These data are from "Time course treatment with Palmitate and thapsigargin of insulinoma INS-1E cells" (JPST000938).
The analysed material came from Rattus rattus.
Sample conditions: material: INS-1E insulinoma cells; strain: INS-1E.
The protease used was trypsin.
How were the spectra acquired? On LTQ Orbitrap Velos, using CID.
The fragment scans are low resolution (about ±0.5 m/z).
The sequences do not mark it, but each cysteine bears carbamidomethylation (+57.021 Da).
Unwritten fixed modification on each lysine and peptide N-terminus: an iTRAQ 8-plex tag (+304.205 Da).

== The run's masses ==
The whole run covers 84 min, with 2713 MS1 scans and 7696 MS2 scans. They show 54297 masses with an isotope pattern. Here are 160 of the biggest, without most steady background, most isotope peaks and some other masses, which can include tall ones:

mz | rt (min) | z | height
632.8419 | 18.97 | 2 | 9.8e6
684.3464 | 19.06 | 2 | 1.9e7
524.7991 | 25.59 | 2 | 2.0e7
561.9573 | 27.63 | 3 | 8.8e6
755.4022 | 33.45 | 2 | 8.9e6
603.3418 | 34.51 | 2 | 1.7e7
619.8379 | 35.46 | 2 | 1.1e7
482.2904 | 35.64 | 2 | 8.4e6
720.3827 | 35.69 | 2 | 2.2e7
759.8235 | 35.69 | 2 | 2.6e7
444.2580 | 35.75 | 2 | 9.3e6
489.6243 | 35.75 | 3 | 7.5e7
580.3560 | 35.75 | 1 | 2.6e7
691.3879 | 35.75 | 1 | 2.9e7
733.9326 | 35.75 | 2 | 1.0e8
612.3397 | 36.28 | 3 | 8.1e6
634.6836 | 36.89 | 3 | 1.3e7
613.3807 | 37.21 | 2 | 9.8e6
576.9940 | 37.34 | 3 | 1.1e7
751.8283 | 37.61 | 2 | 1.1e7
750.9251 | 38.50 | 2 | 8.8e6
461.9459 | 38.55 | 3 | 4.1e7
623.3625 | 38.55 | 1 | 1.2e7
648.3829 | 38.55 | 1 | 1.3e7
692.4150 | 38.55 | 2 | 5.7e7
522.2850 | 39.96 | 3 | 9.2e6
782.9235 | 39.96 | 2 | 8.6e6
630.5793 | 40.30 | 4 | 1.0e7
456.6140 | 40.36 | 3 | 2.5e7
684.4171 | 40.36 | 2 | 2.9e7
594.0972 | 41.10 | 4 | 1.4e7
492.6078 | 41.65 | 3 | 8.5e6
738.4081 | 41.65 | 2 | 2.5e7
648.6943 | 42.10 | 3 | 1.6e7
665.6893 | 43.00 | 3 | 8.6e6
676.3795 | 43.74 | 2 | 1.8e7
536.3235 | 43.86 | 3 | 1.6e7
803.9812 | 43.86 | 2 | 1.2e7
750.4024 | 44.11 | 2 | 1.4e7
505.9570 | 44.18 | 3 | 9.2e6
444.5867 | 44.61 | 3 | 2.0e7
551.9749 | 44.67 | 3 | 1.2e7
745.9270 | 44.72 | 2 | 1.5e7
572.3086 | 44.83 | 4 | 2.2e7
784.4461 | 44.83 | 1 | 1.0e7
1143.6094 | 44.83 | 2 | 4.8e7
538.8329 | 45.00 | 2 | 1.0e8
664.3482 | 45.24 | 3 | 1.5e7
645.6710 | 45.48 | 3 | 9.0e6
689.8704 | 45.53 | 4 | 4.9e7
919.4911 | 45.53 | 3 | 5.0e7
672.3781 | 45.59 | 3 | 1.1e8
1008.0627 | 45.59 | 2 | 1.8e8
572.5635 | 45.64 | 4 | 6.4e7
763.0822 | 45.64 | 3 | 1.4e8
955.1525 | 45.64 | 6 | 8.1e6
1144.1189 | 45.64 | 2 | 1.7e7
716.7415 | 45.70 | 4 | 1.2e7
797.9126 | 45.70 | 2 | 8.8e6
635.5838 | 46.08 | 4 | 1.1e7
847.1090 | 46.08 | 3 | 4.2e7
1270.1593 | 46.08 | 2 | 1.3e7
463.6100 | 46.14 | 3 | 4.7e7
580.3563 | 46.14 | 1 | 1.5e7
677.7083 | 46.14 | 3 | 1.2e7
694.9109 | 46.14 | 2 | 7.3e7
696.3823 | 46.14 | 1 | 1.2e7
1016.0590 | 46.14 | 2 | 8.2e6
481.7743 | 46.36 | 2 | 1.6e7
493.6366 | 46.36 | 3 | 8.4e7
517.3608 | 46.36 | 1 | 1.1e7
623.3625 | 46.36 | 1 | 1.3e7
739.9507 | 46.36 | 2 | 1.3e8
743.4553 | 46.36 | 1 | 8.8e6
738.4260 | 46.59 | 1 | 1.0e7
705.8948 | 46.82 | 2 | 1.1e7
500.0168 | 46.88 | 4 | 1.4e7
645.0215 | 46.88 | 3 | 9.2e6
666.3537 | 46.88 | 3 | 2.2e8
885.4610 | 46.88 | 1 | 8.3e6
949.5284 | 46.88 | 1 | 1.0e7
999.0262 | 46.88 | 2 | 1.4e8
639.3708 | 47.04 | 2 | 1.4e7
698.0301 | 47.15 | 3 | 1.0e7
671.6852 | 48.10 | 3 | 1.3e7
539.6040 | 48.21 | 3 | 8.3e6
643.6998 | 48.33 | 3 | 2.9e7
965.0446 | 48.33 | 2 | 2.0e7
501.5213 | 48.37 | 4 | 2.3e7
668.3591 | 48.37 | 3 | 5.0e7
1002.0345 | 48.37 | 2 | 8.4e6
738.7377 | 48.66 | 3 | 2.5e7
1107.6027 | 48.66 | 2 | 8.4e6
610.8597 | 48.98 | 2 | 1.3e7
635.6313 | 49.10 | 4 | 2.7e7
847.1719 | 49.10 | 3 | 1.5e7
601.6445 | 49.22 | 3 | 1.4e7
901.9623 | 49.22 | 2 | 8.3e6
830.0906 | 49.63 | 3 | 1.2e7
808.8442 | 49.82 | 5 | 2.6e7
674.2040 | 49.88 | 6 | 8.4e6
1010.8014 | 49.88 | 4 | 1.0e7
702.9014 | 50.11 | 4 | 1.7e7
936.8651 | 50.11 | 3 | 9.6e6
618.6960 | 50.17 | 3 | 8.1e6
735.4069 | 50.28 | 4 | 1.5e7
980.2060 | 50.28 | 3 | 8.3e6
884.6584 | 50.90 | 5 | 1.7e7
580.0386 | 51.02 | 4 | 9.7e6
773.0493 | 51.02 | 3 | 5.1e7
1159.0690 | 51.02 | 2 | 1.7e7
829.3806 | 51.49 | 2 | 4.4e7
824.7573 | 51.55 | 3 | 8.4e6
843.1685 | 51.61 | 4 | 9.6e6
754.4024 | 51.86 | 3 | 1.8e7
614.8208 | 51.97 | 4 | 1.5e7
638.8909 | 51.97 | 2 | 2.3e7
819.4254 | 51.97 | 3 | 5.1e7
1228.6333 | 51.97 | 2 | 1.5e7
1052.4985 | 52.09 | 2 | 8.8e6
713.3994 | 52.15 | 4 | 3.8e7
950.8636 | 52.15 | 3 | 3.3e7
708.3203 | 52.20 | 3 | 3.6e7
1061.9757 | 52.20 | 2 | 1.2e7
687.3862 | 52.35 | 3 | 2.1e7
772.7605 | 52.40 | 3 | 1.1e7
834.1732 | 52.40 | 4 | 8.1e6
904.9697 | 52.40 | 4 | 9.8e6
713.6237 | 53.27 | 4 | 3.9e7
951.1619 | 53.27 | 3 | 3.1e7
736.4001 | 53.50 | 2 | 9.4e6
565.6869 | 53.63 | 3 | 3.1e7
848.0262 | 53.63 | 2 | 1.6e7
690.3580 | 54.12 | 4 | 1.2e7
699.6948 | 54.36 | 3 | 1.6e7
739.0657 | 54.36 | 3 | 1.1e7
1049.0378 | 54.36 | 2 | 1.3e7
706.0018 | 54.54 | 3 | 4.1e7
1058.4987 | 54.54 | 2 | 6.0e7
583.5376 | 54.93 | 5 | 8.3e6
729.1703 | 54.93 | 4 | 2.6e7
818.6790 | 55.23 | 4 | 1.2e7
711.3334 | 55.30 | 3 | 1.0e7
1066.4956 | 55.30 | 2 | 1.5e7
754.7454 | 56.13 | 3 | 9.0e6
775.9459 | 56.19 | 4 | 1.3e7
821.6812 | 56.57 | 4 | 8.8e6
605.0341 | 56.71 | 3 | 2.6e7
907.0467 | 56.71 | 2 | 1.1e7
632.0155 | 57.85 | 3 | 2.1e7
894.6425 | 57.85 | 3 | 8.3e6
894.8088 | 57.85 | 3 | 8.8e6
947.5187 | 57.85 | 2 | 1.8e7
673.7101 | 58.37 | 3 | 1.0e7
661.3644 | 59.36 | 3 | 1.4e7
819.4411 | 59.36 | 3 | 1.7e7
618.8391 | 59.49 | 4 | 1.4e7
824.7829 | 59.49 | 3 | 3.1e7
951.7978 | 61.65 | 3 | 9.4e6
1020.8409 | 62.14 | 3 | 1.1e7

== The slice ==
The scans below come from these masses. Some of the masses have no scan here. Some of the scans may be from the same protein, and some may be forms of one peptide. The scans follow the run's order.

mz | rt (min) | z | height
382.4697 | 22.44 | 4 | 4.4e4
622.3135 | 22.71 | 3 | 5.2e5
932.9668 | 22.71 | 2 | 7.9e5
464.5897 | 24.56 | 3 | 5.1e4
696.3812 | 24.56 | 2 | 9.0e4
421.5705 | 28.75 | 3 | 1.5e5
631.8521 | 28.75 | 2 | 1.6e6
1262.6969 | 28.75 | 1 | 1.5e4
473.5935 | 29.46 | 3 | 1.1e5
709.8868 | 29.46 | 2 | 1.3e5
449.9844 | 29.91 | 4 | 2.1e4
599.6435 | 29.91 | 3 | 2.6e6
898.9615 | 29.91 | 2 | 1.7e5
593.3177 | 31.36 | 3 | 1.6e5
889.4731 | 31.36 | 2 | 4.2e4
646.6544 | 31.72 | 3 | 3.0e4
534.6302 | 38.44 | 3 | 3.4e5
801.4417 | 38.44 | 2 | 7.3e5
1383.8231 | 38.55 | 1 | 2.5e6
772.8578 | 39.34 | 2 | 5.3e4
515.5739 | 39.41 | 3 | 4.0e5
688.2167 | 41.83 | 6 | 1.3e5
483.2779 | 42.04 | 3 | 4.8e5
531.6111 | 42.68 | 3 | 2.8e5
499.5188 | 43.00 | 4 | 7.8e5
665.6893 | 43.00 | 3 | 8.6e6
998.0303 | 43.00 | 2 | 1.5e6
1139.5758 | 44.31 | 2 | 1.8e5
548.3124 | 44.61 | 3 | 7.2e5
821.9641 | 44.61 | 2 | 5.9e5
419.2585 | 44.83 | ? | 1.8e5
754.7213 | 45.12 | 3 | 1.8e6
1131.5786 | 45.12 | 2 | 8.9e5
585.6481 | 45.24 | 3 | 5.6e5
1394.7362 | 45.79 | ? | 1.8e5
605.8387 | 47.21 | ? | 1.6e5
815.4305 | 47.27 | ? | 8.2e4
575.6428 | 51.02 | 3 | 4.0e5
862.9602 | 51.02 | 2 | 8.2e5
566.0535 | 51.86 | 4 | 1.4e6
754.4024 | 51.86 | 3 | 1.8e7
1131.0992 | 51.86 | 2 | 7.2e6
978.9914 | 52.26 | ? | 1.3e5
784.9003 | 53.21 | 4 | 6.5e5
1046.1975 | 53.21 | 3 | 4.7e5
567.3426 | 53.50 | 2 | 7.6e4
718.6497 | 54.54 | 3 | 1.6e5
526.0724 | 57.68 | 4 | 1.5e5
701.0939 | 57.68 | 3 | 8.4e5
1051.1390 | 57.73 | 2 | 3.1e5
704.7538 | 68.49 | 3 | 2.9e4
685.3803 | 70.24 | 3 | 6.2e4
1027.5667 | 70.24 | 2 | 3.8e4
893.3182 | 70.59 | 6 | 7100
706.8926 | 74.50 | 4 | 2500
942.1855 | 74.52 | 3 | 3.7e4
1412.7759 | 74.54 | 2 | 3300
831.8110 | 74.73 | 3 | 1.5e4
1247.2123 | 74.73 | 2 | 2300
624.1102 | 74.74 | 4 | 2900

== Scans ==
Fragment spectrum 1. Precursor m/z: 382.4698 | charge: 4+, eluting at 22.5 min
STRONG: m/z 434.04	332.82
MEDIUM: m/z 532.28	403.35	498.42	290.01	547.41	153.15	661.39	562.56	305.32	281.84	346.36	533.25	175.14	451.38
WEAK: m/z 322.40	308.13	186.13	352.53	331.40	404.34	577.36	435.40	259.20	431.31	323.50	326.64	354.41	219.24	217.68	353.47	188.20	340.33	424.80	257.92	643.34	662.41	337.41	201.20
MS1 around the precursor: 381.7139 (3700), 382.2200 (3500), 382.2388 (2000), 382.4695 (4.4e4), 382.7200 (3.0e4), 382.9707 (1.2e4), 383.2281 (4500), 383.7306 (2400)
Plausible peptides:
1) EKEELDR (50%)
2) EKEEIDR (50%)
Source protein: Hsp90 co-chaperone Cdc37 (Cdc37, Q63692, Rattus norvegicus) (or a close relative)
Fragment assignments (top candidate): 175.14 y1+, 290.01 y2+, 322.40 y5-H2O++, 331.40 y5++, 403.35 y3+, 404.34 y3+ iso1, 434.04 b2++ or b1+, 498.42 b3++, 532.28 y4+, 533.25 y4+ iso1, 547.41 y6++, 643.34 y5-H2O+, 661.39 y5+, 662.41 y5+ iso1

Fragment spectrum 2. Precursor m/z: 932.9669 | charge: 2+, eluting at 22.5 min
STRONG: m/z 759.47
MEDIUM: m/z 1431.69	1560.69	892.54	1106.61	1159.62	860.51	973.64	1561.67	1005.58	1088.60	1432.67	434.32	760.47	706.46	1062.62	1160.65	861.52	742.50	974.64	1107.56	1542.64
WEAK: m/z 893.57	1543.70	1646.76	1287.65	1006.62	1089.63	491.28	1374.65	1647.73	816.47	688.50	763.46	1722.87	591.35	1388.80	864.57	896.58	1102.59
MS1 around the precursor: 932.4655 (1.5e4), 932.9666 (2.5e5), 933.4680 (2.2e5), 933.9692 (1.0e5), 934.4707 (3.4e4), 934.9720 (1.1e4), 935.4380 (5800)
Plausible peptides:
1) EGSQGELTPANSQSR (99%)
Source protein: COP9 signalosome complex subunit 1 (Gps1, P97834, Rattus norvegicus)
Fragment assignments: 434.32 b1+, 491.28 b2+, 591.35 y5+, 688.50 b4-H2O+, 706.46 b4+, 742.50 y7-NH3+, 759.47 y7+, 760.47 y7+ iso1, 763.46 b5+, 860.51 y8+, 861.52 y8+ iso1, 864.57 a6+, 892.54 b6+, 893.57 b6+ iso1, 973.64 y9+, 974.64 y9+ iso1, 1005.58 b7+, 1006.62 b7+ iso1, 1088.60 b8-H2O+, 1102.59 y10+, 1106.61 b8+, 1107.56 b8+ iso1, 1159.62 y11+, 1160.65 y11+ iso1, 1287.65 y12+, 1374.65 y13+, 1388.80 b11+, 1431.69 y14+, 1432.67 y14+ iso1

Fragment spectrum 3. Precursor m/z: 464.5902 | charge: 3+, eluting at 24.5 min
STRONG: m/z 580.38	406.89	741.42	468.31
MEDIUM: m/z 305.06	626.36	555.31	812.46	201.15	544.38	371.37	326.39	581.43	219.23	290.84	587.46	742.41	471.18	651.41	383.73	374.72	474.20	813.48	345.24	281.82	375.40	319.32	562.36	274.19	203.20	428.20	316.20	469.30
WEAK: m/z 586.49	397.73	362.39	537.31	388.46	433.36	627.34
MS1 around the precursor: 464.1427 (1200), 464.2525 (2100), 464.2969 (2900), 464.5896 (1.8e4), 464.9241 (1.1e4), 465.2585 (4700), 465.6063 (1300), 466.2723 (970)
Plausible peptides:
1) YSADAEK (99%)
Source protein: Cohesin subunit SA (Stag1, A0A8I6ADB5, Rattus norvegicus)
Fragment assignments: 290.84 y2++, 326.39 y3++, 362.39 b4-H2O++, 371.37 b4++, 383.73 y4++, 397.73 b5-H2O++, 406.89 b5++, 433.36 y1-H2O+, 468.31 b1+, 469.30 b1+ iso1, 471.18 b6++, 537.31 b2-H2O+, 555.31 b2+, 562.36 y2-H2O+, 580.38 y2+, 581.43 y2+ iso1, 626.36 b3+, 627.34 b3+ iso1, 651.41 y3+, 741.42 b4+, 742.41 b4+ iso1, 812.46 b5+, 813.48 b5+ iso1

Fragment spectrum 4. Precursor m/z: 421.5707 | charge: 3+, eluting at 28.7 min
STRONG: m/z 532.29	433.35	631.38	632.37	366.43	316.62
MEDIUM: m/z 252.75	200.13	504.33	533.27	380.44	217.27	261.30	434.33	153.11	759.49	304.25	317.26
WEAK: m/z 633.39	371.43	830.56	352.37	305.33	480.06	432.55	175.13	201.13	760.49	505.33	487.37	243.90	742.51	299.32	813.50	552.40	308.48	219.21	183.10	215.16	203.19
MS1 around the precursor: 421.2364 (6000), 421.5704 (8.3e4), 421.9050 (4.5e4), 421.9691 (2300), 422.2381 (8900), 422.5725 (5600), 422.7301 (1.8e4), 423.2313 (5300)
Plausible peptides:
1) QAQVDLER (99%)
Source protein: Huntingtin interacting protein 1 (Hip1, A0ABK0LGQ7, Rattus norvegicus)
Fragment assignments: 175.13 y1+, 217.27 b1++, 252.75 b2++, 304.25 y2+, 316.62 y5++, 366.43 b4++, 371.43 y6-H2O++, 380.44 y6++, 433.35 b1+, 434.33 b1+ iso1, 487.37 b2-NH3+, 504.33 b2+, 505.33 b2+ iso1, 532.29 y4+, 533.27 y4+ iso1, 631.38 y5+, 742.51 y6-NH3+, 759.49 y6+, 760.49 y6+ iso1, 813.50 y7-NH3+, 830.56 y7+

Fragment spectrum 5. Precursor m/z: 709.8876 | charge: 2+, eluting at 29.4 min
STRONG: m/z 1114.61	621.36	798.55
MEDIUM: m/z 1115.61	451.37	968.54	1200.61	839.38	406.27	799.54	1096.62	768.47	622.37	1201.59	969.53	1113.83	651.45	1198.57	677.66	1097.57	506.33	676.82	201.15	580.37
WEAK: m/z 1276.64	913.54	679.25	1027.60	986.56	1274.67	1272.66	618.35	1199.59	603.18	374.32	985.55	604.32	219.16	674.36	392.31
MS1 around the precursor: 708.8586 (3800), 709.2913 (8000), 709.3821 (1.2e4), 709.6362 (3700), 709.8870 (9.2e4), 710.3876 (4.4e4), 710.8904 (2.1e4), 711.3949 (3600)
Plausible peptides:
1) SNDFAEK (99%)
Source protein: Lysocardiolipin acyltransferase 1 (Lclat1, A0ABK0LNG8, Rattus norvegicus)
Fragment assignments: 392.31 b1+, 451.37 y1+, 506.33 b2+, 580.37 y2+, 603.18 b3-H2O+, 621.36 b3+, 622.37 b3+ iso1, 651.45 y3+, 768.47 b4+, 798.55 y4+, 799.54 y4+ iso1, 839.38 b5+, 913.54 y5+, 968.54 b6+, 969.53 b6+ iso1, 1027.60 y6+

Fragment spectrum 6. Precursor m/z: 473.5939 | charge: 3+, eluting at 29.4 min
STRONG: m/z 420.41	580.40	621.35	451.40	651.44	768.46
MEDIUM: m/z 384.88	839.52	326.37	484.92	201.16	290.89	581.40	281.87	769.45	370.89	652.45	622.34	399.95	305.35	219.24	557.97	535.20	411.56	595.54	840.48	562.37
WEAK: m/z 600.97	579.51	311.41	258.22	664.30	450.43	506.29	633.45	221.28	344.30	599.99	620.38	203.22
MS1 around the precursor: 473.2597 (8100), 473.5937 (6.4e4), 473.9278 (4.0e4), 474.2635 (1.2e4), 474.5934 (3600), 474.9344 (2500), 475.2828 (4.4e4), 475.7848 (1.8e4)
Same neutral mass as scan 5, in a different charge state and at about the same time. The peaks in common include scan 5's b2+, b3+, b4+, b5+, y1+, y2+ and y3+.
Plausible peptides:
1) SNDFAEK (99%)
Source protein: Lysocardiolipin acyltransferase 1 (Lclat1, A0ABK0LNG8, Rattus norvegicus)
Fragment assignments: 290.89 y2++, 326.37 y3++, 384.88 b4++, 399.95 y4++, 420.41 b5++, 451.40 y1+, 484.92 b6++, 506.29 b2+, 562.37 y2-H2O+, 580.40 y2+, 581.40 y2+ iso1, 621.35 b3+, 622.34 b3+ iso1, 633.45 y3-H2O+, 651.44 y3+, 652.45 y3+ iso1, 768.46 b4+, 769.45 b4+ iso1, 839.52 b5+, 840.48 b5+ iso1

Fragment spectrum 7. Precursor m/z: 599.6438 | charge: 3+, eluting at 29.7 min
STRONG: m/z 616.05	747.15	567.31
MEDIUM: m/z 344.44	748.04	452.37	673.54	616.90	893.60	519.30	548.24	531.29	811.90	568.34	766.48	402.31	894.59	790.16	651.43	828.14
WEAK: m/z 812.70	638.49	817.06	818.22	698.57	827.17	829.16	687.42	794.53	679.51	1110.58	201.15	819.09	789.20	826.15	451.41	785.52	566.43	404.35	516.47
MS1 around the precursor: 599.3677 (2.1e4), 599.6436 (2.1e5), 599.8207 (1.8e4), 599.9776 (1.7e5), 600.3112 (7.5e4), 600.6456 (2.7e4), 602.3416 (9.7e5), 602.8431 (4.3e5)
Plausible peptides:
1) FDAQTGADREVQR (99%)
Source protein: 26S proteasome regulatory subunit 6B (Psmc4, Q63570, Rattus norvegicus)
Fragment assignments: 344.44 y5++, 402.31 y3+, 452.37 b1+, 516.47 y9++, 531.29 y4+, 567.31 b2+, 568.34 b2+ iso1, 616.05 y11++, 638.49 b3+, 673.54 y12++, 687.42 y5+, 698.57 b10++, 766.48 b4+, 785.52 y6-NH3+, 811.90 b12++, 1110.58 b8+

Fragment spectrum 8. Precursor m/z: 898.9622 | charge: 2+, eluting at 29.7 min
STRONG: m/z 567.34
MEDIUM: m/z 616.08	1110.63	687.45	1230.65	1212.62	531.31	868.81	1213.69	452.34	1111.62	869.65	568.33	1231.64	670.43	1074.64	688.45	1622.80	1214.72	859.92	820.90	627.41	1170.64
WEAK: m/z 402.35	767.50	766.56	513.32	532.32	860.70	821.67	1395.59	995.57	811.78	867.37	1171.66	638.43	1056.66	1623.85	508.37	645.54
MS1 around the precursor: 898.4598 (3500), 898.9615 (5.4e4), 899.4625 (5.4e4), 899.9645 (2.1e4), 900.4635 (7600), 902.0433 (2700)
The same neutral mass as scan 7, at another charge and at about the same time. Shared peaks include that scan's b2+, b3+, b4+, b8+, y3+, y4+, y5+ and y11++.
Plausible peptides:
1) FDAQTGADREVQR (99%)
Source protein: 26S proteasome regulatory subunit 6B (Psmc4, Q63570, Rattus norvegicus)
Fragment assignments: 402.35 y3+, 452.34 b1+, 513.32 y4-H2O+, 531.31 y4+, 532.32 y4+ iso1, 567.34 b2+, 568.33 b2+ iso1, 616.08 y11++, 638.43 b3+, 670.43 y5-NH3+, 687.45 y5+, 688.45 y5+ iso1, 766.56 b4+, 867.37 b5+, 995.57 b7+, 1110.63 b8+, 1111.62 b8+ iso1, 1212.62 y11-H2O+, 1213.69 y11-H2O+ iso1, 1230.65 y11+, 1231.64 y11+ iso1, 1395.59 b10+, 1622.80 b12+, 1623.85 b12+ iso1

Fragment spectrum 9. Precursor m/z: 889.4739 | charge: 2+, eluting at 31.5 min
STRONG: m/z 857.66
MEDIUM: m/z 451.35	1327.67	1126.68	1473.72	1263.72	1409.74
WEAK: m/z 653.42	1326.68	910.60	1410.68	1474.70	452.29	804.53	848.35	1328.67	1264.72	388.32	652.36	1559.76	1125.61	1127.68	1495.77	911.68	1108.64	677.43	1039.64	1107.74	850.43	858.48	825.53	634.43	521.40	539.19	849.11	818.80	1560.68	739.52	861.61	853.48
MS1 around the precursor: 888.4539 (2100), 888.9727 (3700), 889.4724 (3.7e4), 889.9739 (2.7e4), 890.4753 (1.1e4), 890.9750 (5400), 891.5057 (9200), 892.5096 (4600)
Plausible peptides:
1) M[Oxidation]SISEGTVSDK (99%)
Source protein: Microtubule-associated protein 1B (Map1b, P15205, Rattus norvegicus)
Fragment assignments: 451.35 y1+, 452.29 b1+, 521.40 b2-H2O+, 539.19 b2+, 634.43 b3-H2O+, 652.36 b3+, 653.42 y3+, 739.52 b4+, 850.43 b5-H2O+, 853.48 y5+, 910.60 y6+, 911.68 y6+ iso1, 1039.64 y7+, 1107.74 b8-H2O+, 1108.64 y8-H2O+, 1125.61 b8+, 1126.68 y8+, 1127.68 y8+ iso1, 1326.68 y10+, 1327.67 b10+, 1328.67 b10+ iso1

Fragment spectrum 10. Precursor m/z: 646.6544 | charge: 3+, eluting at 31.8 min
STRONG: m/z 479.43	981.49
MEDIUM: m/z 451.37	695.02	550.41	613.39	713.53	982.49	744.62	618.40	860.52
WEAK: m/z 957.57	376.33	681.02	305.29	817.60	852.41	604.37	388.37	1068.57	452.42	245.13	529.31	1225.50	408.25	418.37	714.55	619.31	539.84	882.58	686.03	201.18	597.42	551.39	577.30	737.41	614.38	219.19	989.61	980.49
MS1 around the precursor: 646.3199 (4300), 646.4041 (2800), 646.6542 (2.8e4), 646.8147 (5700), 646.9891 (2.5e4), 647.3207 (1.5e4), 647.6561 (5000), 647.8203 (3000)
Plausible peptides:
1) ASNCDEPM[Oxidation]YVK (98%)
Source protein: Small ribosomal subunit protein eS12 (Rps12, P63324, Rattus norvegicus)
Fragment assignments: 376.33 b1+, 451.37 y1+, 452.42 y1+ iso1, 479.43 y5++, 539.84 b7++, 550.41 y2+, 551.39 y2+ iso1, 577.30 b3+, 604.37 b8-H2O++, 613.39 b8++, 695.02 b9++, 713.53 y3+, 714.55 y3+ iso1, 737.41 b4+, 744.62 b10++, 852.41 b5+, 860.52 y4+, 957.57 y5+, 981.49 b6+, 982.49 b6+ iso1, 1068.57 y6-H2O+, 1225.50 b8+

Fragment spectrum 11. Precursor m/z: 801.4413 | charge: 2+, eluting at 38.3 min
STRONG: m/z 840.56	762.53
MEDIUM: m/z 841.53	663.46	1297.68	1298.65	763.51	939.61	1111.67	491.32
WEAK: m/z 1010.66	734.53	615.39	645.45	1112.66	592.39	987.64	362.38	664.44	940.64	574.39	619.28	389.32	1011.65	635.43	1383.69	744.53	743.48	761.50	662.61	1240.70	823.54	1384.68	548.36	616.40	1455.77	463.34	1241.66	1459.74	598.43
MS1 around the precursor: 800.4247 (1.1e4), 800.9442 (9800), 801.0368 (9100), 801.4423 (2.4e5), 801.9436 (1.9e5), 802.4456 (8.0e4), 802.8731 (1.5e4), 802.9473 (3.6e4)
Plausible peptides:
1) GETAVPGAPETLR (99%)
Source protein: Glycerol-3-phosphate phosphatase (Pgp, D3ZDK7, Rattus norvegicus)
Fragment assignments: 362.38 b1+, 389.32 y3+, 463.34 a2+, 491.32 b2+, 574.39 b3-H2O+, 592.39 b3+, 598.43 y5-NH3+, 615.39 y5+, 616.40 y5+ iso1, 635.43 a4+, 645.45 b4-H2O+, 663.46 b4+, 664.44 b4+ iso1, 734.53 a5+, 743.48 y7+, 744.53 b5-H2O+, 762.53 b5+, 763.51 b5+ iso1, 823.54 y8-NH3+, 840.56 y8+, 841.53 y8+ iso1, 939.61 y9+, 940.64 y9+ iso1, 987.64 b8+, 1010.66 y10+, 1011.65 y10+ iso1, 1111.67 y11+, 1112.66 y11+ iso1, 1240.70 y12+, 1241.66 y12+ iso1

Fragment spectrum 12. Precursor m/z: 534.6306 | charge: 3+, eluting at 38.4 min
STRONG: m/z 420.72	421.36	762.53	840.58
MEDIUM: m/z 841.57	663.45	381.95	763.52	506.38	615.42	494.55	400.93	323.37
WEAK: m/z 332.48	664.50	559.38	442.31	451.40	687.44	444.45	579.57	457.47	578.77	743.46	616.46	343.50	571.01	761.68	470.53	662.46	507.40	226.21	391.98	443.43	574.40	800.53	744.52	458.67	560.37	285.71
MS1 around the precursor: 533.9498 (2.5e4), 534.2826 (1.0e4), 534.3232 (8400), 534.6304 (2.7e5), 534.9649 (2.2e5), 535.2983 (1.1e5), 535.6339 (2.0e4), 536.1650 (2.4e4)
Same neutral mass as scan 11, at another charge and at about the same time. The peaks in common include that scan's b4+, b5+, y5+, y7+ and y8+.
Plausible peptides:
1) GETAVPGAPETLR (90%)
Source protein: Glycerol-3-phosphate phosphatase (Pgp, D3ZDK7, Rattus norvegicus)
Fragment assignments: 332.48 b4++, 381.95 b5++, 420.72 y8++, 470.53 y9++, 494.55 b8++, 574.40 b3-H2O+, 615.42 y5+, 616.46 y5+ iso1, 663.45 b4+, 664.50 b4+ iso1, 743.46 y7+, 762.53 b5+, 763.52 b5+ iso1, 840.58 y8+, 841.57 y8+ iso1

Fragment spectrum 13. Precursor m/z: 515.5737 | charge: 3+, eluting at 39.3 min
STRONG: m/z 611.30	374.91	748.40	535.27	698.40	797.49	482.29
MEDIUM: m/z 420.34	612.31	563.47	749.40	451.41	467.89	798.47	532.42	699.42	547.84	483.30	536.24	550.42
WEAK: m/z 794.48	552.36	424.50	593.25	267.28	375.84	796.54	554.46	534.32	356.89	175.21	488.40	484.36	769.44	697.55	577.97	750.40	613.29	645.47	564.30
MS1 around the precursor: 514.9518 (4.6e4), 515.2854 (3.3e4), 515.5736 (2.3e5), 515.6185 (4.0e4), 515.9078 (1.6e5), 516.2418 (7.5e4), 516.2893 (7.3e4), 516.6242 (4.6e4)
Plausible peptides:
1) DDYVHEFCR (99%)
Source protein: NEDD8-activating enzyme E1 regulatory subunit (Nae1, Q9Z1A5, Rattus norvegicus)
Fragment assignments: 175.21 y1+, 374.91 y5++, 420.34 b1+, 424.50 y6++, 467.89 b5++, 482.29 y3+, 483.30 y3+ iso1, 532.42 b6++, 535.27 b2+, 536.24 b2+ iso1, 554.46 y8-H2O++, 563.47 y8++, 611.30 y4+, 612.31 y4+ iso1, 698.40 b3+, 699.42 b3+ iso1, 748.40 y5+, 749.40 y5+ iso1, 797.49 b4+, 798.47 b4+ iso1

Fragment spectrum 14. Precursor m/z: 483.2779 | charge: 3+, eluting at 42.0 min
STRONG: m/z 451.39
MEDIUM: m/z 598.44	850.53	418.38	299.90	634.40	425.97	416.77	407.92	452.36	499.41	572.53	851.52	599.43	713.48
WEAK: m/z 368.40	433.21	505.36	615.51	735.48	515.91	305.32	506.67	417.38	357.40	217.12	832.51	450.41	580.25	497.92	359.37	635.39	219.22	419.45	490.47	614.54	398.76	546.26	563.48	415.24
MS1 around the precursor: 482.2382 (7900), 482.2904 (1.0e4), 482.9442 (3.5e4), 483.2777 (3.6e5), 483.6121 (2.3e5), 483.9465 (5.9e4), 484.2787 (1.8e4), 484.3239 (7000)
Plausible peptides:
1) LSETDFK (99%)
Source protein: Pre-mRNA-splicing regulator WTAP (Wtap, A0A8I5XW36, Rattus norvegicus)
Fragment assignments: 299.90 y2++, 357.40 y3++, 359.37 b4-H2O++, 368.40 b4++, 398.76 y4-H2O++, 407.92 y4++, 416.77 b5-H2O++, 418.38 b1+, 419.45 b1+ iso1, 425.97 b5++, 451.39 y1+, 452.36 y1+ iso1, 490.47 b6-H2O++, 499.41 b6++, 505.36 b2+, 515.91 y6++, 598.44 y2+, 599.43 y2+ iso1, 634.40 b3+, 635.39 b3+ iso1, 713.48 y3+, 735.48 b4+, 832.51 b5-H2O+, 850.53 b5+, 851.52 b5+ iso1

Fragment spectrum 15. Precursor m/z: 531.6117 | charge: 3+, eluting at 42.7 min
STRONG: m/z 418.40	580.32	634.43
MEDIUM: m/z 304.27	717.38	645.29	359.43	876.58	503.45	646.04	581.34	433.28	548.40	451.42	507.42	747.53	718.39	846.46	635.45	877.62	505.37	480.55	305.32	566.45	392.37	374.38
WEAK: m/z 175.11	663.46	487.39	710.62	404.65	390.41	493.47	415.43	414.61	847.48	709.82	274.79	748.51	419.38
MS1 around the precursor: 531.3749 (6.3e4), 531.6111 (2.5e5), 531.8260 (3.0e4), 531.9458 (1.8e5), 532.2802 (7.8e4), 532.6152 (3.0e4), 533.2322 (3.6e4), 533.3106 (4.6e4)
Plausible peptides:
1) SIELEHFEER (99%)
Source protein: Serine/threonine-protein kinase DCLK2 (Dclk2, Q5MPA9, Rattus norvegicus)
Fragment assignments: 175.11 y1+, 304.27 y2+, 359.43 y5++, 374.38 b4++, 392.37 b1+, 433.28 y3+, 480.55 y7++, 487.39 b2-H2O+, 505.37 b2+, 507.42 b6++, 580.32 y4+, 581.34 y4+ iso1, 634.43 b3+, 635.45 b3+ iso1, 645.29 b8++, 709.82 b9++, 717.38 y5+, 718.39 y5+ iso1, 747.53 b4+, 748.51 b4+ iso1, 846.46 y6+, 847.48 y6+ iso1, 876.58 b5+, 877.62 b5+ iso1

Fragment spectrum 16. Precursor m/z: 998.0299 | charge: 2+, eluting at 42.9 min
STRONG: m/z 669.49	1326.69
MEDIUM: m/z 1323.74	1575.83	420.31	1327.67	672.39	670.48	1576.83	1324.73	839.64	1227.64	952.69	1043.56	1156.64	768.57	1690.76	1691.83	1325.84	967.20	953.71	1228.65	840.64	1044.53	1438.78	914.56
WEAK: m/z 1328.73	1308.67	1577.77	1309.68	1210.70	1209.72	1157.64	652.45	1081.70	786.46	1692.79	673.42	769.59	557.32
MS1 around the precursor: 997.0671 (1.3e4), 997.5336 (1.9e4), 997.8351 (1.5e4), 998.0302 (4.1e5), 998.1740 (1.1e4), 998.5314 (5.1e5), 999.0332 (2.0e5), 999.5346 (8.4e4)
Plausible peptides:
1) DHDNQEIAVPVANLR (99%)
Source protein: Nucleoplasmin-3 (Npm3, D3ZYK9, Rattus norvegicus)
Fragment assignments: 420.31 b1+, 557.32 b2+, 652.45 y6-NH3+, 669.49 y6+, 670.48 y6+ iso1, 672.39 b3+, 673.42 b3+ iso1, 768.57 y7+, 769.59 y7+ iso1, 786.46 b4+, 839.64 y8+, 840.64 y8+ iso1, 914.56 b5+, 952.69 y9+, 953.71 y9+ iso1, 1043.56 b6+, 1044.53 b6+ iso1, 1081.70 y10+, 1156.64 b7+, 1157.64 b7+ iso1, 1209.72 y11+, 1210.70 b8-NH3+, 1227.64 b8+, 1228.65 b8+ iso1, 1308.67 b9-H2O+, 1323.74 y12+, 1324.73 y12+ iso1, 1326.69 b9+, 1327.67 b9+ iso1, 1438.78 y13+, 1575.83 y14+

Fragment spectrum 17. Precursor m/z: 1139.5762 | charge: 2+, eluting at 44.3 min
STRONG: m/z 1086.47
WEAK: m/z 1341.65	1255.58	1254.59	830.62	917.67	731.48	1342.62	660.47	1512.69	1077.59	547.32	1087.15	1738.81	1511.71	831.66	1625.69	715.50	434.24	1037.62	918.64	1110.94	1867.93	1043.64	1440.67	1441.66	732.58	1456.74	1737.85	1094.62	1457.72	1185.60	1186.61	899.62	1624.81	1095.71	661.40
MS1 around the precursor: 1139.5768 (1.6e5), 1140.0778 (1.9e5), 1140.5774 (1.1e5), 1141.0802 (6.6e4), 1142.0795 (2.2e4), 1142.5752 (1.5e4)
Plausible peptides:
1) EIIAVSCGPP[Oxidation]QCQETIR (15%)
2) EIIAVSCGP[Oxidation]PQCQETIR (15%)
Source protein: Electron transfer flavoprotein subunit beta (Etfb, Q68FU3, Rattus norvegicus), if the peptide is right
Fragment assignments (top candidate): 434.24 b1+, 547.32 b2+, 660.47 b3+, 661.40 b3+ iso1, 731.48 b4+, 732.58 b4+ iso1, 830.62 b5+, 831.66 b5+ iso1, 917.67 b6+, 918.64 b6+ iso1, 1077.59 b7+

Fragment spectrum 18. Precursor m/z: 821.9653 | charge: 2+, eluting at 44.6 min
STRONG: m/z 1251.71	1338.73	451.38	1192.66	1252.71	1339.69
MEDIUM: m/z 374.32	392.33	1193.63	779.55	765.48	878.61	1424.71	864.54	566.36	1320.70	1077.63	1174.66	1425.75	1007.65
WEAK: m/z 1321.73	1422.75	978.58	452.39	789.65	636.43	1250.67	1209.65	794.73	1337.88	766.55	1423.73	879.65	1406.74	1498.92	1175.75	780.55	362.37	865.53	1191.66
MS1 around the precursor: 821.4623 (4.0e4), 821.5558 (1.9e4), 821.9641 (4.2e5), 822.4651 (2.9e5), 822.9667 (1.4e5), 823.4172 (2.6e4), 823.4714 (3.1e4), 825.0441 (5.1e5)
Plausible peptides:
1) SPFEVNVDK (99%)
Source protein: Filamin B (Flnb, A0A0G2JXT8, Rattus norvegicus)
Fragment assignments: 392.33 b1+, 451.38 y1+, 452.39 y1+ iso1, 566.36 y2+, 636.43 b3+, 765.48 b4+, 766.55 b4+ iso1, 779.55 y4+, 780.55 y4+ iso1, 864.54 b5+, 865.53 b5+ iso1, 878.61 y5+, 879.65 y5+ iso1, 978.58 b6+, 1007.65 y6+, 1077.63 b7+, 1174.66 b8-H2O+, 1192.66 b8+, 1193.63 b8+ iso1, 1251.71 y8+, 1252.71 y8+ iso1

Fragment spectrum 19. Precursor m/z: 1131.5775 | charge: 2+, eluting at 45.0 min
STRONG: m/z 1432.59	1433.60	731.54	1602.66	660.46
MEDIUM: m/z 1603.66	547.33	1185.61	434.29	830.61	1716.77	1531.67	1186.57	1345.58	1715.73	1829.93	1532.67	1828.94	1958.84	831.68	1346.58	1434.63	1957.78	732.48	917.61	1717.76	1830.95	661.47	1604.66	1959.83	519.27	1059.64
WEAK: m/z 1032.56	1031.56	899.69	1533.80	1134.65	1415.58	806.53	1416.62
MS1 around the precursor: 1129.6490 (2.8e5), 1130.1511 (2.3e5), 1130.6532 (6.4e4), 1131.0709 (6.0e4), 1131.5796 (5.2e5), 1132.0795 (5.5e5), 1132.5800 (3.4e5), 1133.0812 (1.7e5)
Plausible peptides:
1) EIIAVSCGPPQCQETIR (99%)
Source protein: Electron transfer flavoprotein subunit beta (Etfb, Q68FU3, Rattus norvegicus)
Fragment assignments: 434.29 b1+, 519.27 a2+, 547.33 b2+, 660.46 b3+, 661.47 b3+ iso1, 731.54 b4+, 732.48 b4+ iso1, 806.53 y6+, 830.61 b5+, 831.68 b5+ iso1, 899.69 b6-H2O+, 917.61 b6+, 1031.56 y8+, 1059.64 b7-H2O+, 1134.65 b8+, 1185.61 y10+, 1186.57 y10+ iso1, 1345.58 y11+, 1346.58 y11+ iso1, 1415.58 y12-NH3+, 1416.62 y12-NH3+ iso1, 1432.59 y12+, 1433.60 y12+ iso1, 1531.67 y13+, 1532.67 y13+ iso1, 1602.66 y14+, 1603.66 y14+ iso1, 1715.73 y15+, 1716.77 y15+ iso1, 1828.94 y16+, 1829.93 y16+ iso1

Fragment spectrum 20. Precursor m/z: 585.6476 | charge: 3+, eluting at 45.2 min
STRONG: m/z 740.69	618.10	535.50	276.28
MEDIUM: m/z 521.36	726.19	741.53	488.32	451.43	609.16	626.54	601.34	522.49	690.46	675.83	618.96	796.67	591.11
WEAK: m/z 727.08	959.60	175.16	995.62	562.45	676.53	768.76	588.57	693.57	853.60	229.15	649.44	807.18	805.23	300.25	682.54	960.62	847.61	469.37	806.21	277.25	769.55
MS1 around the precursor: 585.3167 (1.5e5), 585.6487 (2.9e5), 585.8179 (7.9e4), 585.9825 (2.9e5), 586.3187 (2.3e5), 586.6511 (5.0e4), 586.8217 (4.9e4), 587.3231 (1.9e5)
Plausible peptides:
1) TDQFLRDAVETR (99%)
Source protein: Ubiquinone biosynthesis protein COQ9, mitochondrial (Coq9, Q68FT1, Rattus norvegicus)
Fragment assignments: 175.16 y1+, 276.28 y2+, 521.36 b2+, 522.49 b2+ iso1, 591.11 b7++, 618.10 y10++, 626.54 b8++, 649.44 b3+, 675.83 b9++ or y11++, 690.46 y6+, 740.69 b10++, 959.60 y8+, 960.62 y8+ iso1

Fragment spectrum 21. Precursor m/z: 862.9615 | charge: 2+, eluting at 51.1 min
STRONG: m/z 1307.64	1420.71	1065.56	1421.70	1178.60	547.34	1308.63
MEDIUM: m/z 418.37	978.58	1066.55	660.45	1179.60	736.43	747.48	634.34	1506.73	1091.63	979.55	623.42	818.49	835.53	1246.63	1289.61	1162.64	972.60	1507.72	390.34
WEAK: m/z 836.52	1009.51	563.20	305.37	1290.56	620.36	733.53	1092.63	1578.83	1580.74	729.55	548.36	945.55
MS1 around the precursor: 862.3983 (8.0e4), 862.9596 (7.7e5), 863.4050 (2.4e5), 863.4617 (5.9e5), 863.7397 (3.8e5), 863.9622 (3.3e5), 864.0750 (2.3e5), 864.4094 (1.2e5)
Plausible peptides:
1) IEISCALATEASR (99%)
Source protein: Pleckstrin homology domain containing A6 (Plekha6, A0A8I6AI30, Rattus norvegicus)
Fragment assignments: 390.34 a1+, 418.37 b1+, 547.34 b2+, 548.36 b2+ iso1, 563.20 y5+, 634.34 y6+, 660.45 b3+, 747.48 b4+ or y7+, 818.49 y8+, 978.58 y9+ or b6+, 1065.56 y10+, 1066.55 y10+ iso1, 1091.63 b7+, 1092.63 b7+ iso1, 1162.64 b8+, 1178.60 y11+, 1179.60 y11+ iso1, 1289.61 y12-H2O+, 1290.56 y12-H2O+ iso1, 1307.64 y12+, 1308.63 y12+ iso1

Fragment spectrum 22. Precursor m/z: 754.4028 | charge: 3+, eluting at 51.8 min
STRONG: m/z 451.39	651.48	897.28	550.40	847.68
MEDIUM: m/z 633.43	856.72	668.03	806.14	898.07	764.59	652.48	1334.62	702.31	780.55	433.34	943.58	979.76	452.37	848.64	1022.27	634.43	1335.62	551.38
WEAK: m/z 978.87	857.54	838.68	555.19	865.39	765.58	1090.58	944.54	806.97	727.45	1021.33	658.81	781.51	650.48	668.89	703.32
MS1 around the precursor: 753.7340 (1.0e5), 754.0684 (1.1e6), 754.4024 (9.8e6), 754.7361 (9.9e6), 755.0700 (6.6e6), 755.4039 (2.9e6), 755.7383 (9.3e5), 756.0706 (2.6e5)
Plausible peptides:
1) QTVFYM[Oxidation]EDYLTVK (99%)
Source protein: Protein arginine N-methyltransferase 1 (Prmt1, Q63009, Rattus norvegicus)
Fragment assignments: 433.34 b1+, 451.39 y1+, 452.37 y1+ iso1, 550.40 y2+, 551.38 y2+ iso1, 633.43 b3+, 651.48 y3+, 652.48 y3+ iso1, 658.81 b8-H2O++, 668.03 b8++, 764.59 y4+, 765.58 y4+ iso1, 780.55 b4+, 781.51 b4+ iso1, 806.14 b10++ or y10-H2O++, 847.68 b11-H2O++, 856.72 b11++, 897.28 b12-H2O++, 943.58 b5+, 944.54 b5+ iso1, 1090.58 b6+, 1334.62 b8+, 1335.62 b8+ iso1

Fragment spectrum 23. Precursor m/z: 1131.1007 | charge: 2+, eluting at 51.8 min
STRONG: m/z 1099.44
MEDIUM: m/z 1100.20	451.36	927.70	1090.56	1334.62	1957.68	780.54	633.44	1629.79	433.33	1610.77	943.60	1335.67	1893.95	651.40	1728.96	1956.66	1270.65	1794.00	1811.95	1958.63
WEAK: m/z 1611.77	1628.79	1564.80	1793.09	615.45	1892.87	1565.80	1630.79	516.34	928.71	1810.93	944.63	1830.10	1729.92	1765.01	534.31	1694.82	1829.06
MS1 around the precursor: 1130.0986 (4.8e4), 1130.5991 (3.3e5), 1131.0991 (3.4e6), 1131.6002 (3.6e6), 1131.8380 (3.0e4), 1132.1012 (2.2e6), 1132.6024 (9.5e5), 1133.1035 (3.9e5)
Same neutral mass as scan 22, in a different charge state and at about the same time. The peaks in common include that scan's b1+, b3+, b4+, b5+, b6+, b8+, y1+ and y3+.
Plausible peptides:
1) QTVFYM[Oxidation]EDYLTVK (99%)
Source protein: Protein arginine N-methyltransferase 1 (Prmt1, Q63009, Rattus norvegicus)
Fragment assignments: 433.33 b1+, 451.36 y1+, 516.34 b2-H2O+, 534.31 b2+, 615.45 b3-H2O+, 633.44 b3+, 651.40 y3+, 780.54 b4+, 927.70 y5+, 928.71 y5+ iso1, 943.60 b5+, 944.63 b5+ iso1, 1090.56 b6+, 1334.62 b8+, 1335.67 b8+ iso1, 1610.77 b10+, 1611.77 b10+ iso1, 1628.79 y10+, 1694.82 b11-NH3+, 1811.95 y12-NH3+, 1829.06 y12+, 1830.10 y12+ iso1

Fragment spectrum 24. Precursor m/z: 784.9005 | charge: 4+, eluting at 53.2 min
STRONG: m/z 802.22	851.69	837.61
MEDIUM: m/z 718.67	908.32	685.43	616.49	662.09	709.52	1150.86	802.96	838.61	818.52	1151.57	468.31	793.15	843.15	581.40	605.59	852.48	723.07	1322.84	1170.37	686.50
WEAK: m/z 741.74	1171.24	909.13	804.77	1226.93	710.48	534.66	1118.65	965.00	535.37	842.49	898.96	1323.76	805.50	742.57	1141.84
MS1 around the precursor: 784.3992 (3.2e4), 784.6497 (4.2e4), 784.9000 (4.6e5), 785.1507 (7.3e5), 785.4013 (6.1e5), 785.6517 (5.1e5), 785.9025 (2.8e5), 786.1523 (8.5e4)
Plausible peptides:
1) YLQQPDCLLVGTNM[Oxidation]DNRLPLENGR (99%)
Source protein: Glycerol-3-phosphate phosphatase (Pgp, D3ZDK7, Rattus norvegicus)
Fragment assignments: 468.31 b1+, 581.40 b2+, 662.09 b8++, 685.43 y6+, 686.50 y6+ iso1, 709.52 b3+, 710.48 b3+ iso1, 718.67 b9++, 723.07 y12++, 793.15 y14-H2O++, 802.22 y14++, 837.61 b4+, 838.61 b4+ iso1, 842.49 y15-H2O++, 851.69 y15++, 898.96 y16-H2O++, 908.32 y16++, 965.00 y17++, 1141.84 y20-H2O++, 1150.86 y20++, 1170.37 b17++, 1226.93 b18++, 1322.84 b8+ or b20-H2O++

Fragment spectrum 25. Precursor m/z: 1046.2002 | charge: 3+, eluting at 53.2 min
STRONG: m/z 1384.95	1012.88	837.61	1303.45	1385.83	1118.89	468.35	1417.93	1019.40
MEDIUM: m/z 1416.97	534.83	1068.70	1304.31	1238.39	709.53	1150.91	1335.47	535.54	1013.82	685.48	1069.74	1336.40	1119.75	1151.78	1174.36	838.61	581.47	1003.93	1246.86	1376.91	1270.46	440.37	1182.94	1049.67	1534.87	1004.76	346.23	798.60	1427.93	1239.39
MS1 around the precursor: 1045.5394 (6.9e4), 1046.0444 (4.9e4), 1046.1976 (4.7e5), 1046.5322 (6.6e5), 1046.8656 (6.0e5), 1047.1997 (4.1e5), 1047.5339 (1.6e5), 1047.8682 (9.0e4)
The same neutral mass as scan 24, in a different charge state and at about the same time. Recurring here: scan 24's b1+, b2+, b3+, b4+, y6+ and y20++.
Plausible peptides:
1) YLQQPDCLLVGTNM[Oxidation]DNRLPLENGR (90%)
Source protein: Glycerol-3-phosphate phosphatase (Pgp, D3ZDK7, Rattus norvegicus)
Fragment assignments: 346.23 y3+, 440.37 a1+, 468.35 b1+, 581.47 b2+, 685.48 y6+, 709.53 b3+, 798.60 y7+, 837.61 b4+, 838.61 b4+ iso1, 1049.67 b6+, 1068.70 y9+, 1069.74 y9+ iso1, 1150.91 y20++, 1335.47 y23++, 1417.93 b9-H2O+, 1534.87 b10+

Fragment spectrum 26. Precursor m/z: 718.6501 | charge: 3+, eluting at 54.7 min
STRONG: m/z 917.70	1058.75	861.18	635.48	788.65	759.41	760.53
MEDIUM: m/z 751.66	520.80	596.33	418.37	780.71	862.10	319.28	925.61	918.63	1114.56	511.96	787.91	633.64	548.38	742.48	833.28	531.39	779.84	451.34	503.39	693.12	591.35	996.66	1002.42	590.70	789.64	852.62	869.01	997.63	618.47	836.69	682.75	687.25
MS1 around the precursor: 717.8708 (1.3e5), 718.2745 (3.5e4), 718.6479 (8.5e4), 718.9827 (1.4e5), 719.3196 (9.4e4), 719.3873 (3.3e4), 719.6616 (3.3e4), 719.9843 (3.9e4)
Plausible peptides: unidentified

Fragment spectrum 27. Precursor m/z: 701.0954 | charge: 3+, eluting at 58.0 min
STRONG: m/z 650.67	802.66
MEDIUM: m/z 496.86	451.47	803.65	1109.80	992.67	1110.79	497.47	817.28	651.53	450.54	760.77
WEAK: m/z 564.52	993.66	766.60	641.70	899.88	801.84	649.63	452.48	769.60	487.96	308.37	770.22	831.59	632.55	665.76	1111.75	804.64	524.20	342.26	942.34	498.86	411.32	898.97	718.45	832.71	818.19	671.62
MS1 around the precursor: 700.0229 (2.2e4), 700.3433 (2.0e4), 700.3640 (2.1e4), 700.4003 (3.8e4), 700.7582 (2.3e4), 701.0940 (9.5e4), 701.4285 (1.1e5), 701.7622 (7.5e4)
Plausible peptides:
1) TLLGLPPLPEDSIK (99%)
Source protein: Striatin-interacting protein 1 (Strip1, G3V8E2, Rattus norvegicus)
Fragment assignments: 450.54 b6++, 451.47 y1+, 452.48 y1+ iso1, 496.86 y6++, 498.86 b7++, 564.52 y2+, 632.55 b3+, 650.67 y9++, 651.53 y3+, 671.62 b4-H2O+, 760.77 b12-H2O++, 766.60 y4+, 769.60 b12++, 802.66 b5+, 803.65 b5+ iso1, 817.28 b13-H2O++, 992.67 y6+, 993.66 y6+ iso1, 1109.80 b8+, 1110.79 b8+ iso1

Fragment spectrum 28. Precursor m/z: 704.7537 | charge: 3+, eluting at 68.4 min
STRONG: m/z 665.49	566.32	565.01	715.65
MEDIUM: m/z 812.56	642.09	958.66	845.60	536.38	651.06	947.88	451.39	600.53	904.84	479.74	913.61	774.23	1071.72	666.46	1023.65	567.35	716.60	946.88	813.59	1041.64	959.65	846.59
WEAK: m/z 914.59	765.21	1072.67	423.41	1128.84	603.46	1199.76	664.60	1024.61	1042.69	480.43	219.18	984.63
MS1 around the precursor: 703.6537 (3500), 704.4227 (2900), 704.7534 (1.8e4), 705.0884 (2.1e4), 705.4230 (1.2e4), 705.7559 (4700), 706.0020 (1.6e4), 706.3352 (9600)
Plausible peptides:
1) INALELLGATFVDK (99%)
Source protein: Protein fem-1 homolog C (Fem1c, A6IWV6, Rattus norvegicus)
Fragment assignments: 423.41 b5++, 451.39 y1+, 536.38 b7++, 565.01 b8++, 566.32 y2+, 567.35 y2+ iso1, 600.53 b9++, 603.46 b3+, 642.09 b10-H2O++, 651.06 b10++, 665.49 y3+, 666.46 y3+ iso1, 715.65 b11-H2O++, 765.21 b12-H2O++, 774.23 b12++, 812.56 y4+, 813.59 y4+ iso1, 845.60 b5+, 846.59 b5+ iso1, 913.61 y5+, 914.59 y5+ iso1, 958.66 b6+, 959.65 b6+ iso1, 984.63 y6+, 1023.65 y7-H2O+, 1041.64 y7+, 1042.69 y7+ iso1, 1071.72 b7+, 1072.67 b7+ iso1, 1128.84 b8+, 1199.76 b9+

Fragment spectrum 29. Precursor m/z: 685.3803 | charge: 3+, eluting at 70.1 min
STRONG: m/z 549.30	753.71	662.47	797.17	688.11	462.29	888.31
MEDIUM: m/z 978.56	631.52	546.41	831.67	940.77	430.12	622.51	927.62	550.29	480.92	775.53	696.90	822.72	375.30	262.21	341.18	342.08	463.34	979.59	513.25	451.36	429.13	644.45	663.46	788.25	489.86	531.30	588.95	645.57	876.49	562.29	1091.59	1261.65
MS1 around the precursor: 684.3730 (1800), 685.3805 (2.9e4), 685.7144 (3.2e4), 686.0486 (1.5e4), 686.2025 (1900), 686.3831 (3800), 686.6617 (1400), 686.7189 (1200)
Plausible peptides:
1) QELSSELSTLLSSLSR (99%)
Source protein: Nucleoporin NUP188 (Nup188, F1LRC6, Rattus norvegicus)
Fragment assignments: 262.21 y2+, 375.30 y3+, 462.29 y4+, 463.34 y4+ iso1, 489.86 b6++, 531.30 y5-H2O+, 546.41 b7++, 549.30 y5+, 550.29 y5+ iso1, 562.29 b2+, 631.52 b9-H2O++, 644.45 y6-H2O+, 662.47 y6+, 663.46 y6+ iso1, 688.11 b10-H2O++, 696.90 b10++, 753.71 b11++, 775.53 y7+, 788.25 b12-H2O++, 797.17 b12++, 831.67 b13-H2O++, 876.49 y8+, 888.31 b14-H2O++, 940.77 b15++, 978.56 b6+, 979.59 b6+ iso1, 1091.59 b7+

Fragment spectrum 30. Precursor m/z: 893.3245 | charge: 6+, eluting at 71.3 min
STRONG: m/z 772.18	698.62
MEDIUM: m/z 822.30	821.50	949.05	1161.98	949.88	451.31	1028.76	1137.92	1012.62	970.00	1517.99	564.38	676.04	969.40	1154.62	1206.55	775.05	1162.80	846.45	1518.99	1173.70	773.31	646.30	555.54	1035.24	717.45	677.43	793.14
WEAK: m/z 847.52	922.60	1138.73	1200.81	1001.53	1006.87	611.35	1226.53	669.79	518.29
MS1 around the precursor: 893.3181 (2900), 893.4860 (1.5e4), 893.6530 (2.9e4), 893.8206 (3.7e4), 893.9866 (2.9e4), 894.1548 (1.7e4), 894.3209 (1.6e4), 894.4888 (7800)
Plausible peptides:
1) RVYGSFLVNPESGYNVSLLYDLENLPASKDSIVHQAGM[Oxidation]LK at M+2 (20%)
2) NFQNIFPPSATLHLSNIPPSVAEEDLRTLFANTGGTVKAFK (20%)
Source protein: Actin-related protein 2/3 complex subunit 2 (Arpc2, P85970, Rattus norvegicus), if the peptide is right
Fragment assignments (top candidate): 451.31 y1+, 564.38 y2+, 821.50 y5-H2O+, 1200.81 b19++, 1226.53 b8+, 1517.99 b24++

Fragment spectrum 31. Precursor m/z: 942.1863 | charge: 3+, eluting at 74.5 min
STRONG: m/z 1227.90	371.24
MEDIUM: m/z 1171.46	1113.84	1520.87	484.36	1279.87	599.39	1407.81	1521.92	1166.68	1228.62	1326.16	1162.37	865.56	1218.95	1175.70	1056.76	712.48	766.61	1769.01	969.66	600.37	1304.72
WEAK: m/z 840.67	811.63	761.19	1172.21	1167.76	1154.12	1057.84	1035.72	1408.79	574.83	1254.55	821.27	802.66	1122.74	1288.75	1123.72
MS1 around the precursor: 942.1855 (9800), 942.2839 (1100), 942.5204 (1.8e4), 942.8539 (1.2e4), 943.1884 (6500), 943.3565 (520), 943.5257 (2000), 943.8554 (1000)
Plausible peptides:
1) SLNFVSTLLQITM[Oxidation]SEQLDLPVR (99%)
Source protein: Importin 7 (Predicted), isoform CRA_c (Ipo7, A6I801, Rattus norvegicus)
Fragment assignments: 371.24 y3+, 484.36 y4+, 599.39 y5+, 600.37 y5+ iso1, 712.48 y6+, 761.19 b11++, 766.61 b4+, 802.66 b12-H2O++, 811.63 b12++, 821.27 y14-H2O++, 840.67 y7+, 865.56 b5+, 969.66 y8+, 1035.72 b7-H2O+, 1056.76 y9+ or b16++, 1113.84 b17++, 1162.37 b18-H2O++, 1166.68 b8+, 1167.76 b8+ iso1, 1171.46 b18++, 1218.95 b19-H2O++, 1227.90 b19++, 1279.87 b9+, 1304.72 y11+, 1326.16 b21++, 1407.81 b10+, 1408.79 b10+ iso1, 1520.87 b11+, 1521.92 b11+ iso1, 1769.01 b13+

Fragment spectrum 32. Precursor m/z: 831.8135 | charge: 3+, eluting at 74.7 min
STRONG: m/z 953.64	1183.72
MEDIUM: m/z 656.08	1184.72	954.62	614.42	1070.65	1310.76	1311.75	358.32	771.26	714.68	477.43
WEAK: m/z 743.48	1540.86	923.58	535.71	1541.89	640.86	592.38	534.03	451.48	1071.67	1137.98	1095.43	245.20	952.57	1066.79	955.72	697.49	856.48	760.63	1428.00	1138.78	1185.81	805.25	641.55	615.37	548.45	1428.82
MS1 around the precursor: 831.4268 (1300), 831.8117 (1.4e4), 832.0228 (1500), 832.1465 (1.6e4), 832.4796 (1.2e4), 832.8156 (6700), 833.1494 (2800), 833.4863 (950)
Plausible peptides:
1) NLIDYFIPFLPLEYK (99%)
Source protein: Torsin (Tor1b, A6JU10, Rattus norvegicus)
Fragment assignments: 451.48 y1+, 477.43 y5++, 534.03 y6++, 535.71 b6++, 592.38 b7++, 614.42 y2+, 615.37 y2+ iso1, 640.86 b8++, 656.08 y8++, 714.68 b9++, 743.48 y3+, 760.63 b4+, 771.26 b10++, 856.48 y4+, 923.58 b5+, 953.64 y5+, 954.62 y5+ iso1, 1066.79 y6+, 1070.65 b6+, 1071.67 b6+ iso1, 1183.72 b7+, 1184.72 b7+ iso1, 1310.76 y8+, 1311.75 y8+ iso1, 1428.00 b9+, 1428.82 b9+ iso1, 1540.86 b10+, 1541.89 b10+ iso1

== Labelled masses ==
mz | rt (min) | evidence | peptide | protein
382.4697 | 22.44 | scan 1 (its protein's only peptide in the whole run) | EKEELDR (I or L uncertain) | Cdc37 (or a close relative) (rests on one peptide)
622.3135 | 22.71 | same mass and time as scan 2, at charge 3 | EGSQGELTPANSQSR | Gps1
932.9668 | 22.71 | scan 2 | EGSQGELTPANSQSR | Gps1
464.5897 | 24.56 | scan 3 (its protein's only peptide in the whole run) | YSADAEK | Stag1 (rests on one peptide)
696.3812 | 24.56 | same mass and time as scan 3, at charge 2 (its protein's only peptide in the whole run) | YSADAEK | Stag1 (rests on one peptide)
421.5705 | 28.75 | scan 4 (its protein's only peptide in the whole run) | QAQVDLER | Hip1 (rests on one peptide)
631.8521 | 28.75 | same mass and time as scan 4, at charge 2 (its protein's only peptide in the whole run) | QAQVDLER | Hip1 (rests on one peptide)
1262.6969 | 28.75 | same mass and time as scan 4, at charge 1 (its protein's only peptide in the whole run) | QAQVDLER | Hip1 (rests on one peptide)
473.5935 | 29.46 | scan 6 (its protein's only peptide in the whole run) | SNDFAEK | Lclat1 (rests on one peptide)
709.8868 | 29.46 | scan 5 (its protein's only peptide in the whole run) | SNDFAEK | Lclat1 (rests on one peptide)
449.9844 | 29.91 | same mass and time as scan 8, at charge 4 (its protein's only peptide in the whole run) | FDAQTGADREVQR | Psmc4 (rests on one peptide)
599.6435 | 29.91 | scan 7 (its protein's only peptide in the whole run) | FDAQTGADREVQR | Psmc4 (rests on one peptide)
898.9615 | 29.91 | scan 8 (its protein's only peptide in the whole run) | FDAQTGADREVQR | Psmc4 (rests on one peptide)
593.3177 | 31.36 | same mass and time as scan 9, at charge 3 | M[Oxidation]SISEGTVSDK | Map1b
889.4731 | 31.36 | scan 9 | M[Oxidation]SISEGTVSDK | Map1b
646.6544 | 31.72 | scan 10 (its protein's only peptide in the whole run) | ASNCDEPM[Oxidation]YVK | Rps12 (rests on one peptide)
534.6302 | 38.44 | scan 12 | GETAVPGAPETLR | Pgp
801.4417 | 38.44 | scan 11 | GETAVPGAPETLR | Pgp
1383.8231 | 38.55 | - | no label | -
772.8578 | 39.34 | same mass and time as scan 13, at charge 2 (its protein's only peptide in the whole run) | DDYVHEFCR | Nae1 (rests on one peptide)
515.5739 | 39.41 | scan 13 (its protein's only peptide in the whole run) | DDYVHEFCR | Nae1 (rests on one peptide)
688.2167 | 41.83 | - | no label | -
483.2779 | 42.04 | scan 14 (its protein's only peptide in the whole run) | LSETDFK | Wtap (rests on one peptide)
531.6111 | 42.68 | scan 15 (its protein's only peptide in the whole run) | SIELEHFEER | Dclk2 (rests on one peptide)
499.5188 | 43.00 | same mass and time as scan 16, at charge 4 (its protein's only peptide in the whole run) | DHDNQEIAVPVANLR | Npm3 (rests on one peptide)
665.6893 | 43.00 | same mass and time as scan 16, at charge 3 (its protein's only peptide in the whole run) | DHDNQEIAVPVANLR | Npm3 (rests on one peptide)
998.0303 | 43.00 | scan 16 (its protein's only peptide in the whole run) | DHDNQEIAVPVANLR | Npm3 (rests on one peptide)
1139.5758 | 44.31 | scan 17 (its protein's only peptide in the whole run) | EIIAVSCGPP[Oxidation]QCQETIR (only a guess) | Etfb, if the peptide is right (rests on one peptide)
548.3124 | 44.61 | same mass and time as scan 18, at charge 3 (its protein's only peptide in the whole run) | SPFEVNVDK | Flnb (rests on one peptide)
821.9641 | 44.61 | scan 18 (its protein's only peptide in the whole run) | SPFEVNVDK | Flnb (rests on one peptide)
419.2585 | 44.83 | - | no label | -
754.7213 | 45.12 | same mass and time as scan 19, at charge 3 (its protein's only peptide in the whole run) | EIIAVSCGPPQCQETIR | Etfb (rests on one peptide)
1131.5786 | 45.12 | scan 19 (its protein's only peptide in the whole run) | EIIAVSCGPPQCQETIR | Etfb (rests on one peptide)
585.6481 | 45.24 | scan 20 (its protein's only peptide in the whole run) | TDQFLRDAVETR | Coq9 (rests on one peptide)
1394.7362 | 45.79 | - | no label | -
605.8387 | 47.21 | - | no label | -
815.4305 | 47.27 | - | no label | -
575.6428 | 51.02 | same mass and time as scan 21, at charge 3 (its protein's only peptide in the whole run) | IEISCALATEASR | Plekha6 (rests on one peptide)
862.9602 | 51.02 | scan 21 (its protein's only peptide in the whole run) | IEISCALATEASR | Plekha6 (rests on one peptide)
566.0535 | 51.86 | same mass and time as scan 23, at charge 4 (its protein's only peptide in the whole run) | QTVFYM[Oxidation]EDYLTVK | Prmt1 (rests on one peptide)
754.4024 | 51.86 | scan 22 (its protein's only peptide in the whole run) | QTVFYM[Oxidation]EDYLTVK | Prmt1 (rests on one peptide)
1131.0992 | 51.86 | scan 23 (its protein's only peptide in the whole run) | QTVFYM[Oxidation]EDYLTVK | Prmt1 (rests on one peptide)
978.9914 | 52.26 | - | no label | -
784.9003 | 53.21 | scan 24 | YLQQPDCLLVGTNM[Oxidation]DNRLPLENGR | Pgp
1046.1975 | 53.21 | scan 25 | YLQQPDCLLVGTNM[Oxidation]DNRLPLENGR | Pgp
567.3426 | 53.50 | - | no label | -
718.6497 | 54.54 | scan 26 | no label | -
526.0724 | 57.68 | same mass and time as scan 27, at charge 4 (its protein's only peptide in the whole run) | TLLGLPPLPEDSIK | Strip1 (rests on one peptide)
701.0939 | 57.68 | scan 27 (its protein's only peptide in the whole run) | TLLGLPPLPEDSIK | Strip1 (rests on one peptide)
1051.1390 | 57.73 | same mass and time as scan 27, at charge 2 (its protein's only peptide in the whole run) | TLLGLPPLPEDSIK | Strip1 (rests on one peptide)
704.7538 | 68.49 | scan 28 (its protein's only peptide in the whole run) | INALELLGATFVDK | Fem1c (rests on one peptide)
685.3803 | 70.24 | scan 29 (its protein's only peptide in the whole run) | QELSSELSTLLSSLSR | Nup188 (rests on one peptide)
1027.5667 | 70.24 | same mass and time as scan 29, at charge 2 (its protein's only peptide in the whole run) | QELSSELSTLLSSLSR | Nup188 (rests on one peptide)
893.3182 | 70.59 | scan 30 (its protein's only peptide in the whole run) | RVYGSFLVNPESGYNVSLLYDLENLPASKDSIVHQAGM[Oxidation]LK at M+2 (only a guess) | Arpc2, if the peptide is right (rests on one peptide)
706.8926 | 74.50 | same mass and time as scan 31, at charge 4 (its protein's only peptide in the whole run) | SLNFVSTLLQITM[Oxidation]SEQLDLPVR | Ipo7 (rests on one peptide)
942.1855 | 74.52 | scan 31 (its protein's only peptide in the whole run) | SLNFVSTLLQITM[Oxidation]SEQLDLPVR | Ipo7 (rests on one peptide)
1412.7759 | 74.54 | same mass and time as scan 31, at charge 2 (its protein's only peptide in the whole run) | SLNFVSTLLQITM[Oxidation]SEQLDLPVR | Ipo7 (rests on one peptide)
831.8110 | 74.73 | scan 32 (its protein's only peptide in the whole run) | NLIDYFIPFLPLEYK | Tor1b (rests on one peptide)
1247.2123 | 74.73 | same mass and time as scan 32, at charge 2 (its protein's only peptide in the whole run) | NLIDYFIPFLPLEYK | Tor1b (rests on one peptide)
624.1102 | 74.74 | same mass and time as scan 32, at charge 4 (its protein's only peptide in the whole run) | NLIDYFIPFLPLEYK | Tor1b (rests on one peptide)

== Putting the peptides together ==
- Scans 11, 12, 24 and 25: 2 peptides of Glycerol-3-phosphate phosphatase (Pgp, D3ZDK7, Rattus norvegicus). These scans cover residues 42-54 and 187-210 of its 321 residues.